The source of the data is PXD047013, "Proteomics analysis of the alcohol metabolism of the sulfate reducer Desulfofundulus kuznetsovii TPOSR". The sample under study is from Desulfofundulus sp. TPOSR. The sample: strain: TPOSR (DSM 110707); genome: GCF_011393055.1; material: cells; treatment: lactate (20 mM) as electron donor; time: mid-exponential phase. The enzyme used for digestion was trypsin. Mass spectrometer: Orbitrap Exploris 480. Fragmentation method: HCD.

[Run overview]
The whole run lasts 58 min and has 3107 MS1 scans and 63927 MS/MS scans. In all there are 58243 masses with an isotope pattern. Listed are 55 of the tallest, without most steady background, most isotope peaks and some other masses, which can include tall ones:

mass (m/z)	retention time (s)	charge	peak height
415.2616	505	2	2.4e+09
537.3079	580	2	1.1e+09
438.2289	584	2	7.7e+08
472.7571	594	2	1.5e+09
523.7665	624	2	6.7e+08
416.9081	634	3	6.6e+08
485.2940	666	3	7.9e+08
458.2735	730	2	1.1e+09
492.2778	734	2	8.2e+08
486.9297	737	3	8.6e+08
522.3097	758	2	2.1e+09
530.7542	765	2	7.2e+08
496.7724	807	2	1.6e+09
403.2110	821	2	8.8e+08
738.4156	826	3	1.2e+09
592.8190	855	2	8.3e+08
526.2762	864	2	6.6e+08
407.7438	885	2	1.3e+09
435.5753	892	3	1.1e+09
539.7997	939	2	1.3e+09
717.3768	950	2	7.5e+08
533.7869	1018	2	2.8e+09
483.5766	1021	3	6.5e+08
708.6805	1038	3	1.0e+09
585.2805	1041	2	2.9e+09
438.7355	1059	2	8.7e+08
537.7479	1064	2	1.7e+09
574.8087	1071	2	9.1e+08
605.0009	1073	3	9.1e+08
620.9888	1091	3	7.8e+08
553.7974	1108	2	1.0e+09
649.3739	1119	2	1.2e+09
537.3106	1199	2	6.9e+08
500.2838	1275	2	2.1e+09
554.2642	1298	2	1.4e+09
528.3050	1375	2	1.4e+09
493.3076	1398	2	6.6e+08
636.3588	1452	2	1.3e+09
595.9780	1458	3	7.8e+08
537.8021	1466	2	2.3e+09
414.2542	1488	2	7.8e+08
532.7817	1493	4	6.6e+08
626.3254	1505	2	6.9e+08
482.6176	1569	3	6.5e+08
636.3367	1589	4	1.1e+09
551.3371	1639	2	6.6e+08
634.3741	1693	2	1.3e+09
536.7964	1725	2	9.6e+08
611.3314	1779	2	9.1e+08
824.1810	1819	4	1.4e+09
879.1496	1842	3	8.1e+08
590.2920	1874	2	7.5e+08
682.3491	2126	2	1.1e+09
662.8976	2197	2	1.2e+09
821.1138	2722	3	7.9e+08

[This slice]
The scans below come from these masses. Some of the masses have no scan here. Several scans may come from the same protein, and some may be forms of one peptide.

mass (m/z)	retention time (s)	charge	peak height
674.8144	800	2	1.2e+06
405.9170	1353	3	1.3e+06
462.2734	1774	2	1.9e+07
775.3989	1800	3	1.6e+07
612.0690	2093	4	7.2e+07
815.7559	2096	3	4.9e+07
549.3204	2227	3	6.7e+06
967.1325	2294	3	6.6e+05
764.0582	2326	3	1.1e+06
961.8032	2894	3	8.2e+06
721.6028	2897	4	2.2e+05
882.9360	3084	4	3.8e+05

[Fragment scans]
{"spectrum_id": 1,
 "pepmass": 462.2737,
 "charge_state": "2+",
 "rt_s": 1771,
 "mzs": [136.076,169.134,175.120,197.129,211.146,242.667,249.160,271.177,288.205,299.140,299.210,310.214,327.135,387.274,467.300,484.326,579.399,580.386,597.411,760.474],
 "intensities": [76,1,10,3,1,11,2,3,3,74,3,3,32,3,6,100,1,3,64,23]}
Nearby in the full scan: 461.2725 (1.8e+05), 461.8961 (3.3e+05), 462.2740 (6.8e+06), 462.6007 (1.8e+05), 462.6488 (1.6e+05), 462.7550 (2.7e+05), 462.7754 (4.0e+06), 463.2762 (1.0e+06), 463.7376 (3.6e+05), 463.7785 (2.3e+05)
Top candidate: YYLPVIR - 0.99
Peaks accounted for:
175.12 y1 +R
288.21 y2 +I
387.27 y3 +V
484.33 y4 +P
242.67 y4^2
597.41 y5 +L
299.21 y5^2
760.47 y6 +Y
327.14 b2 +YY
271.18 y2-NH3
467.30 y4-NH3
580.39 y5-NH3
299.14 a2
169.13 internal PV-CO
197.13 internal PV
211.15 internal LP
310.21 internal LPV
136.08 immonium Y

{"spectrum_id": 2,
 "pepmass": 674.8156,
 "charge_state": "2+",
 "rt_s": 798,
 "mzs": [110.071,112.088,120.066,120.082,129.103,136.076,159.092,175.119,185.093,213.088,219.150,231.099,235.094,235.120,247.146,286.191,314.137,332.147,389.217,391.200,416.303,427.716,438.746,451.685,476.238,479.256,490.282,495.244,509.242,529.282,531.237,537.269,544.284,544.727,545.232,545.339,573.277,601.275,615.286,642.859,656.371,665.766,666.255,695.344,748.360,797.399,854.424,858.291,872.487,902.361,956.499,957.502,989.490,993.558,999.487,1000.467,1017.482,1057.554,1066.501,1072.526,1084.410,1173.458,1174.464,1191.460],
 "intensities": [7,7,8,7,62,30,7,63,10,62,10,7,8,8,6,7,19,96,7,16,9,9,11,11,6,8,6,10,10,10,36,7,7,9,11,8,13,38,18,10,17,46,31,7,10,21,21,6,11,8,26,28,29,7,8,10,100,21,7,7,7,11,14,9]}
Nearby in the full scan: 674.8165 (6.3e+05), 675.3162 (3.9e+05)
Top candidate: YGKDHPVGYPDT - 0.99
Peaks accounted for:
120.07 y1 +T
235.09 y2 +D
332.15 y3 +P
748.36 y7
601.28 b5
797.40 b7 +PV
854.42 b8 +G
427.72 b8^2
1017.48 b9 +Y
509.24 b9^2
615.29 b11^2 +PD
314.14 y3-H2O
573.28 a5
989.49 a9
110.07 immonium H
136.08 immonium Y

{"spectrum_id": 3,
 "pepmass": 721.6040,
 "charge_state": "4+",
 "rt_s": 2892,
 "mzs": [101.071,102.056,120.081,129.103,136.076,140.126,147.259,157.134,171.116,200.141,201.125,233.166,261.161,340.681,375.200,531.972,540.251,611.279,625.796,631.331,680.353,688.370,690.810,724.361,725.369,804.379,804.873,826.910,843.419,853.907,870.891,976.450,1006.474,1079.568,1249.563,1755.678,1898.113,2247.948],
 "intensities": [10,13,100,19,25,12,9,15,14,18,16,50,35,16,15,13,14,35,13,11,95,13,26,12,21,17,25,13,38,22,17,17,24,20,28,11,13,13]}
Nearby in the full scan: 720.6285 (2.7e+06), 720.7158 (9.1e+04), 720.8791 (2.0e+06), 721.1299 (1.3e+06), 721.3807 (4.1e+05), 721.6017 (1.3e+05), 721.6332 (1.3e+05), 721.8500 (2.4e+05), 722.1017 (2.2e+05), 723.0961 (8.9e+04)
Top candidate: FLAGEISPNTFVNIMDQYYPAHEAR - 0.90
Peaks accounted for:
375.20 y3 +EAR
680.35 y6 +PAH
340.68 y6^2
843.42 y7 +Y
1006.47 y8 +Y
1249.56 y10 +DQ
690.81 y11^2 +M
804.38 y13^2 +NI
853.91 y14^2 +V
261.16 b2 +FL
233.17 a2
201.13 internal IS
101.07 immonium Q
102.06 immonium E
120.08 immonium F
136.08 immonium Y
804.87 y13^2 13C

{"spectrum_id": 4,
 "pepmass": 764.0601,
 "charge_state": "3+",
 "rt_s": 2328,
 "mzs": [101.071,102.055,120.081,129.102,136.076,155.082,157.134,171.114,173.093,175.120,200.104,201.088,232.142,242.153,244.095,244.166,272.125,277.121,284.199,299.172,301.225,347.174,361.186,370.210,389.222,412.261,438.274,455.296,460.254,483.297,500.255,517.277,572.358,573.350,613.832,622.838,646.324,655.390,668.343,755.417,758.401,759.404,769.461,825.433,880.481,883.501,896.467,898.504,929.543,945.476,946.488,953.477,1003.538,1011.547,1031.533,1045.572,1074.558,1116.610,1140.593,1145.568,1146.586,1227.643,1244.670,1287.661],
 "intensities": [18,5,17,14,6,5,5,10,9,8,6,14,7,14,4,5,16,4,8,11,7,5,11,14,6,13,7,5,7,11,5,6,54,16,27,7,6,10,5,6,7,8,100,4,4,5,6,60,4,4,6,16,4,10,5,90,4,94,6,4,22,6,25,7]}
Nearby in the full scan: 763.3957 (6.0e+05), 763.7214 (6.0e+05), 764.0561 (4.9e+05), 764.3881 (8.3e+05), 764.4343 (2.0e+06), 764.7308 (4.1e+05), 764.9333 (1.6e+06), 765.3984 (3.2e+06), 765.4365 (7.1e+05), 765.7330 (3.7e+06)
Top candidate: AEAINFDQIFEGAVEPGKEPK at M+1 - 0.80
Peaks accounted for:
244.17 y2 +PK
883.50 y8
1011.55 y10 +GA
1140.59 y11 +E
1287.66 y12 +F
201.09 b2 +AE
272.13 b3 +A
646.32 b6 +INF
129.10 y1-H2O
483.30 y4-H2O
242.15 y4-H2O^2
173.09 a2
101.07 immonium Q
102.06 immonium E
120.08 immonium F

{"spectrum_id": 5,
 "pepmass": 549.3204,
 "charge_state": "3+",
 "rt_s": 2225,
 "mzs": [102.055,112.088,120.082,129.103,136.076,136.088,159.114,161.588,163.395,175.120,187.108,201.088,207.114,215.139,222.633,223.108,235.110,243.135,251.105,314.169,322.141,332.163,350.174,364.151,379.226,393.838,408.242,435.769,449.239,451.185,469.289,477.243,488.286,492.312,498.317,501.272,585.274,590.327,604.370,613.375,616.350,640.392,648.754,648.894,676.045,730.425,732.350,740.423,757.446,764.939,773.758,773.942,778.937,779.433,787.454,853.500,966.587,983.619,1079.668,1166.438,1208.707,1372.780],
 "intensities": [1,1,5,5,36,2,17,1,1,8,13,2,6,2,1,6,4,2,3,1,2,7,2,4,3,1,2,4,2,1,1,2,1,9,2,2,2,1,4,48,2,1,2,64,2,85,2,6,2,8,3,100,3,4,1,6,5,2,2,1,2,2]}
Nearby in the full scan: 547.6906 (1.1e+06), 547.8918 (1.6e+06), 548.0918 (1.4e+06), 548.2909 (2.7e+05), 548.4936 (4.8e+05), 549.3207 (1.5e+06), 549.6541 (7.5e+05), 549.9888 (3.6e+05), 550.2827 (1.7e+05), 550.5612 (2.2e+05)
Top candidate: VSYAEILLNQAIRR - 0.99
Peaks accounted for:
175.12 y1 +R
757.45 y6
379.23 y6^2
435.77 y7^2 +L
983.62 y8 +L
492.31 y8^2
613.38 y10^2 +EI
648.89 y11^2 +A
730.43 y12^2 +Y
773.94 y13^2 +S
187.11 b2 +VS
350.17 b3 +Y
498.32 y4-NH3
740.42 y6-NH3
853.50 y7-NH3
966.59 y8-NH3
1079.67 y9-NH3
1208.71 y10-NH3
604.37 y10-H2O^2
764.94 y13-H2O^2
332.16 b3-H2O
159.11 a2
201.09 internal AE
207.11 internal YA-CO
215.14 internal EI-CO
223.11 internal SY-CO
235.11 internal YA
243.14 internal EI
251.11 internal SY
322.14 internal SYA
364.15 internal YAE
451.19 internal SYAE
469.29 internal QAIR
102.06 immonium E
112.09 immonium R-NH3
136.08 immonium Y

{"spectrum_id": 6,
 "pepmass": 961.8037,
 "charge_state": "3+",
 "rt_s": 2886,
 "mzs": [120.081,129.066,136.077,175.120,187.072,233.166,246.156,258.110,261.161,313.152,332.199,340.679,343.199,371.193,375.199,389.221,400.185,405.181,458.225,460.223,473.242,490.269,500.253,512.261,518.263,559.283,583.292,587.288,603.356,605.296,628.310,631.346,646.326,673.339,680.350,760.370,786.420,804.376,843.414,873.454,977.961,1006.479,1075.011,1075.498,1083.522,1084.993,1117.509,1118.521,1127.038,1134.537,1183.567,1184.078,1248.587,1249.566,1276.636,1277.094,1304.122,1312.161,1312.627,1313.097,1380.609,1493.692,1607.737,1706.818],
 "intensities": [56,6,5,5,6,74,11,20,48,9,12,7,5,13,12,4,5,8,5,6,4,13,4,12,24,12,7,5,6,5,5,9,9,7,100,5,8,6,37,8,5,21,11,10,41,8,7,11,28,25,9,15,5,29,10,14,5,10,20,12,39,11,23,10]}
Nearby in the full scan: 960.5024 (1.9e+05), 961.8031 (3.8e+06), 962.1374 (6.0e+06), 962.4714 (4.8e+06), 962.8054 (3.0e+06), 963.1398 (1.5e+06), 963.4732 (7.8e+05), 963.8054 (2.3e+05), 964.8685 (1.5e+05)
Same neutral mass as scan 3, in a different charge state and at about the same time. The peaks in common include that scan's b2, y3, y6, y6^2, y7, y8, y10 and y13^2.
Top candidate: FLAGEISPNTFVNIMDQYYPAHEAR - 0.99
Peaks accounted for:
175.12 y1 +R
246.16 y2 +A
375.20 y3 +E
512.26 y4 +H
583.29 y5 +A
680.35 y6 +P
340.68 y6^2
843.41 y7 +Y
1006.48 y8 +Y
1134.54 y9 +Q
1249.57 y10 +D
1380.61 y11 +M
1493.69 y12 +I
1607.74 y13 +N
804.38 y13^2
1706.82 y14 +V
977.96 y16^2 +TF
1083.52 y18^2 +PN
1127.04 y19^2 +S
1183.57 y20^2 +I
261.16 b2 +FL
332.20 b3 +A
389.22 b4 +G
518.26 b5 +E
631.35 b6 +I
1117.51 y9-NH3
1075.01 y18-NH3^2
1118.52 y19-NH3^2
500.25 b5-H2O
233.17 a2
490.27 a5
603.36 a6
129.07 internal AG
187.07 internal GE
258.11 internal AGE
313.15 internal PNT
371.19 internal LAGE
400.19 internal SPNT
460.22 internal PNTF
120.08 immonium F
136.08 immonium Y
1184.08 y20^2 13C

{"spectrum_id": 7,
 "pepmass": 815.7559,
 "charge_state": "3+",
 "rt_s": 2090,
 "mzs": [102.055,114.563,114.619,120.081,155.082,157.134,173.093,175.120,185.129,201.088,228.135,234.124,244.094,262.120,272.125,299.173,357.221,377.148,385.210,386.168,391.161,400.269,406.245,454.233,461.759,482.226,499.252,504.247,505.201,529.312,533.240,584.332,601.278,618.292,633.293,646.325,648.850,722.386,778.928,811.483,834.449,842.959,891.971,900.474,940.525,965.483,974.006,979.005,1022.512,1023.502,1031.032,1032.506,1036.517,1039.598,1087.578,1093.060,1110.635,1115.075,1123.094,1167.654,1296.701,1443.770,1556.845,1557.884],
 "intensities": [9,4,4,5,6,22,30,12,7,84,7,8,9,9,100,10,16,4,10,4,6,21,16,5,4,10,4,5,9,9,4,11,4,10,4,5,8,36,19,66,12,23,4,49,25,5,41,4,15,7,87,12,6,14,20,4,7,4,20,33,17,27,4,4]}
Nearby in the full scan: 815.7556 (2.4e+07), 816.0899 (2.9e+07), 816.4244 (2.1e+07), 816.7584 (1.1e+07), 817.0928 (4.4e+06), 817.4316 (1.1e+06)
Top candidate: AEAINFDQIFEGAVEPGKEPKR - 0.99
Peaks accounted for:
175.12 y1 +R
400.27 y3 +PK
529.31 y4 +E
811.48 y7 +PGK
406.25 y7^2
940.53 y8 +E
1039.60 y9 +V
1110.64 y10 +A
1167.65 y11 +G
584.33 y11^2
1296.70 y12 +E
648.85 y12^2
1443.77 y13 +F
722.39 y13^2
1556.85 y14 +I
778.93 y14^2
842.96 y15^2 +Q
900.47 y16^2 +D
974.01 y17^2 +F
1031.03 y18^2 +N
1087.58 y19^2 +I
1123.09 y20^2 +A
201.09 b2 +AE
272.13 b3 +A
385.21 b4 +I
499.25 b5 +N
646.33 b6 +F
1023.50 b19^2
461.76 y8-H2O^2
834.45 y15-NH3^2
965.48 y17-NH3^2
1022.51 y18-NH3^2
482.23 b5-NH3
173.09 a2
155.08 internal PG
157.13 internal AI-CO
185.13 internal AI
228.14 internal IN
234.12 internal NF-CO
244.09 internal DQ
262.12 internal NF
299.17 internal AIN
377.15 internal NFD
391.16 internal FDQ
504.25 internal FDQI
102.06 immonium E
120.08 immonium F

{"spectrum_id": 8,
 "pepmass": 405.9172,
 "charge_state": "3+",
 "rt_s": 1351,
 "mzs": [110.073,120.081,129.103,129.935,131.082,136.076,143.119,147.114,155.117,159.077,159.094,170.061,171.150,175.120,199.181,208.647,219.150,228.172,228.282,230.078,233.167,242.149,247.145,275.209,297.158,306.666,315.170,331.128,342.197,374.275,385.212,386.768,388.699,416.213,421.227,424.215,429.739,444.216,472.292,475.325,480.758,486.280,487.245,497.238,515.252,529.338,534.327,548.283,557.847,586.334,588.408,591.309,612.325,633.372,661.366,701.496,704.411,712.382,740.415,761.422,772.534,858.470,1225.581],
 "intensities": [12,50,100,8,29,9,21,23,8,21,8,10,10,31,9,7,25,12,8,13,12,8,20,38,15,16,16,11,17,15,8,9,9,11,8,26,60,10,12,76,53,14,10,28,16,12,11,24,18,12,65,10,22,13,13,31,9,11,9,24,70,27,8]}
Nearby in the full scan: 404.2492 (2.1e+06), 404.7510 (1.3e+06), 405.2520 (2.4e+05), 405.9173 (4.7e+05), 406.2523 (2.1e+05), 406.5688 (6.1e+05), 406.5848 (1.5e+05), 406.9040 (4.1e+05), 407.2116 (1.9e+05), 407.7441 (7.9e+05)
Top candidate: TGDGIALLTVKK - 0.99
Peaks accounted for:
147.11 y1 +K
275.21 y2 +K
374.28 y3 +V
475.33 y4 +T
588.41 y5 +L
701.50 y6 +L
772.53 y7 +A
386.77 y7^2
529.34 y10^2 +DGI
557.85 y11^2 +G
159.08 b2 +TG
331.13 b4 +DG
444.22 b5 +I
515.25 b6 +A
129.10 y1-H2O
497.24 b6-H2O
131.08 a2
230.08 internal GDG
242.15 internal GIA

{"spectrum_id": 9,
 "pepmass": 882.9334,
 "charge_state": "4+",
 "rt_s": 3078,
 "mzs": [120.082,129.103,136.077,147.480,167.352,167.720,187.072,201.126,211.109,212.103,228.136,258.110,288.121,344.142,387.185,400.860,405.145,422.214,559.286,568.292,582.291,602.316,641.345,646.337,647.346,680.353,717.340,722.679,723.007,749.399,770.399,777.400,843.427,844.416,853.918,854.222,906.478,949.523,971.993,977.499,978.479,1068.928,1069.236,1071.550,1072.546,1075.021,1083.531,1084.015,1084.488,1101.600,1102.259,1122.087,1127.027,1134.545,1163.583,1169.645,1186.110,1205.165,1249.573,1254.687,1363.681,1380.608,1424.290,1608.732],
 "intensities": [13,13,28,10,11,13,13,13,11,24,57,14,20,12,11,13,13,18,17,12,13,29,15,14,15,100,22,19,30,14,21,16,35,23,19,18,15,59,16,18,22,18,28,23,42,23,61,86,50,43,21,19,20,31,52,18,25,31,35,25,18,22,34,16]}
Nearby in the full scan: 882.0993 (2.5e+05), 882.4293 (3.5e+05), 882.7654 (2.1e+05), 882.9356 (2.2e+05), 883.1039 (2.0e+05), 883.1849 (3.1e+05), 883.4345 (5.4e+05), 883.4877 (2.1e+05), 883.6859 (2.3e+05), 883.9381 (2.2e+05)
Compared with scan 6, this peptide measures about 645.32 Da heavier. The peaks in common include that scan's y6, y7, y9, y10, y11, y18^2 and y19^2. Moved by the same mass: that scan's b2 to 906.48 (b8 here), b3 to 977.50 (b9 here), b5 to 1163.58 (b11 here).
Top candidate: TGEVMKFLAGEISPNTFVNIMDQYYPAHEAR - 0.90
Peaks accounted for:
680.35 y6
843.43 y7 +Y
422.21 y7^2
1134.55 y9 +QY
1249.57 y10 +D
1380.61 y11 +M
853.92 y14^2 +VNI
1083.53 y18^2
722.68 y18^3
1127.03 y19^2 +S
288.12 b3 +TGE
387.19 b4 +V
646.34 b6 +MK
906.48 b8 +FL
977.50 b9 +A
1163.58 b11 +GE
582.29 b11^2
1363.68 b13 +IS
1075.02 y18-NH3^2
949.52 a9
258.11 internal AGE
120.08 immonium F
136.08 immonium Y
723.01 y18^3 13C

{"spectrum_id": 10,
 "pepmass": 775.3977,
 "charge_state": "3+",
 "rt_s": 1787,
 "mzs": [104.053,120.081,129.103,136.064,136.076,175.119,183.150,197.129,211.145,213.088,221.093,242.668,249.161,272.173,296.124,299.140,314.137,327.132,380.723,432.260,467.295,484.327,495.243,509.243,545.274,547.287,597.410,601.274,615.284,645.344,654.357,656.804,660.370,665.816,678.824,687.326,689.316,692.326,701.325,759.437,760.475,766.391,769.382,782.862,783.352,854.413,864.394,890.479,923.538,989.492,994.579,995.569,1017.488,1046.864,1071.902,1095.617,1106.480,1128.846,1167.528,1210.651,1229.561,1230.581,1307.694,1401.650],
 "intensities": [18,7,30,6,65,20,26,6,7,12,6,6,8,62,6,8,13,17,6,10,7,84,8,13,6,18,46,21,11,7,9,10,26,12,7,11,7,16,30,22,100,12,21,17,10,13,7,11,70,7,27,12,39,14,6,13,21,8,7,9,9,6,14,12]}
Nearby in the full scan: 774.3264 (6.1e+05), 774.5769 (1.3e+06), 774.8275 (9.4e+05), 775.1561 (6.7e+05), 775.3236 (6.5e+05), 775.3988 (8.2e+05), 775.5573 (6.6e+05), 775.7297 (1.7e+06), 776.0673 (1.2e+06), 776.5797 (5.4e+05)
Compared with scan 2, this peptide measures about 975.55 Da heavier. The peaks in common include that scan's b5, b8, b9, b9^2 and b11^2. Shifted by that mass: scan 2's y1 to 1095.62 (y9 here), y2 to 1210.65 (y10 here), y3 to 1307.69 (y11 here).
Top candidate: YGKDHPVGYPDTAYYLPVIR - 0.99
Peaks accounted for:
175.12 y1 +R
484.33 y4 +PVI
242.67 y4^2
597.41 y5 +L
760.48 y6 +Y
923.54 y7 +Y
994.58 y8 +A
1095.62 y9 +T
1210.65 y10 +D
1307.69 y11 +P
654.36 y11^2
221.09 b2 +YG
601.27 b5 +KDH
854.41 b8 +PVG
1017.49 b9 +Y
509.24 b9^2
1229.56 b11 +PD
615.28 b11^2
665.82 b12^2 +T
1401.65 b13 +A
701.33 b13^2
782.86 b14^2 +Y
864.39 b15^2 +Y
467.30 y4-NH3
645.34 y11-H2O^2
656.80 b12-H2O^2
692.33 b13-H2O^2
989.49 a9
769.38 precursor-H2O^3
183.15 internal LP-CO
197.13 internal PV
211.15 internal LP
213.09 internal PD
296.12 internal PDT-H2O
299.14 internal YY-CO
314.14 internal PDT
327.13 internal YY
136.08 immonium Y

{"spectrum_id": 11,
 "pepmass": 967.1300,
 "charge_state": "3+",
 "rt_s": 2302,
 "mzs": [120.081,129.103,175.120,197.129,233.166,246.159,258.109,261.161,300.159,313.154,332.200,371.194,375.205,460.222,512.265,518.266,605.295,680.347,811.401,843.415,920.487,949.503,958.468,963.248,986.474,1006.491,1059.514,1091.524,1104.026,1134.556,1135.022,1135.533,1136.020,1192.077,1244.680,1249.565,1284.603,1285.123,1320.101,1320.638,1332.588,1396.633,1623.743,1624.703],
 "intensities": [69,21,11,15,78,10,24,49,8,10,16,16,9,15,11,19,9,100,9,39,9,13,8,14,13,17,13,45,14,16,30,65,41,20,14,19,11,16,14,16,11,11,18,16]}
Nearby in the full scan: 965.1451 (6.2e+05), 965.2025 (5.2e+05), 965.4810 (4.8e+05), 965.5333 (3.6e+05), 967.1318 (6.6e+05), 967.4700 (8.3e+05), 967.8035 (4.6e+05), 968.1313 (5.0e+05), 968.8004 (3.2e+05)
Against scan 6, the neutral mass is about 15.98 Da heavier. Shared peaks include scan 6's y2, y3, y4, y6, y7, y8, y9 and y10. Moved by the same mass, divided by the ion's charge: scan 6's y13 to 1623.74, y18^2 to 1091.52, y19^2 to 1135.02.
Top candidate: FLAGEISPNTFVNIM[Oxidation]DQYYPAHEAR - 0.99
Peaks accounted for:
175.12 y1 +R
246.16 y2 +A
375.21 y3 +E
512.27 y4 +H
680.35 y6 +PA
843.42 y7 +Y
1006.49 y8 +Y
1134.56 y9 +Q
1249.57 y10 +D
1396.63 y11 +M[Oxidation]
1623.74 y13 +NI
1091.52 y18^2
1135.02 y19^2 +S
1284.60 y22^2 +GEI
1320.10 y23^2 +A
261.16 b2 +FL
332.20 b3 +A
518.27 b5 +GE
1059.51 y18-CH4SO^2
233.17 a2
258.11 internal AGE
300.16 internal GEI
313.15 internal PNT
371.19 internal LAGE
460.22 internal PNTF
120.08 immonium F
1135.53 y19^2 13C

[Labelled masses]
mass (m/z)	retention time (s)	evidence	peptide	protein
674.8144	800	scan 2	YGKDHPVGYPDT	CO-methylating acetyl-CoA synthase (A0A1M6DN89)
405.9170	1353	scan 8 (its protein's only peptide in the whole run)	TGDGIALLTVKK	ImmA/IrrE family metallo-endopeptidase (A0A6N7IT08) (rests on one peptide)
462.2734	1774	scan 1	YYLPVIR	CO-methylating acetyl-CoA synthase (A0A1M6DN89)
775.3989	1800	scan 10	YGKDHPVGYPDTAYYLPVIR	CO-methylating acetyl-CoA synthase (A0A1M6DN89)
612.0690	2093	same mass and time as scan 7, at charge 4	AEAINFDQIFEGAVEPGKEPKR	CO-methylating acetyl-CoA synthase (A0A1M6DN89)
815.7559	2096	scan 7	AEAINFDQIFEGAVEPGKEPKR	CO-methylating acetyl-CoA synthase (A0A1M6DN89)
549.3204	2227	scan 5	VSYAEILLNQAIRR	CO-methylating acetyl-CoA synthase (A0A1M6DN89)
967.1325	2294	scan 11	FLAGEISPNTFVNIM[Oxidation]DQYYPAHEAR	Putative pyruvate formate lyase activating enzyme (A0A1M6IJB3)
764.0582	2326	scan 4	AEAINFDQIFEGAVEPGKEPK at M+1 (uncertain)	CO-methylating acetyl-CoA synthase (A0A1M6DN89), if the peptide is right
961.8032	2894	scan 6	FLAGEISPNTFVNIMDQYYPAHEAR	Putative pyruvate formate lyase activating enzyme (A0A1M6IJB3)
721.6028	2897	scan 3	FLAGEISPNTFVNIMDQYYPAHEAR	Putative pyruvate formate lyase activating enzyme (A0A1M6IJB3)
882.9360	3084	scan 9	TGEVMKFLAGEISPNTFVNIMDQYYPAHEAR	Putative pyruvate formate lyase activating enzyme (A0A1M6IJB3)

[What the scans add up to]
- Scans 1, 2, 5, 7 and 10: 5 peptides of CO-methylating acetyl-CoA synthase (SAMN02745219_00980, A0A1M6DN89, Desulfofundulus thermosubterraneus). These scans cover residues 2-23 and 36-69 of its 732 residues. Scan 4 may belong here too.
- Scans 3, 6, 9 and 11: 2 peptides of Putative pyruvate formate lyase activating enzyme (SAMN02745219_02347, A0A1M6IJB3, Desulfofundulus thermosubterraneus). These scans cover residues 236-266 of its 297 residues.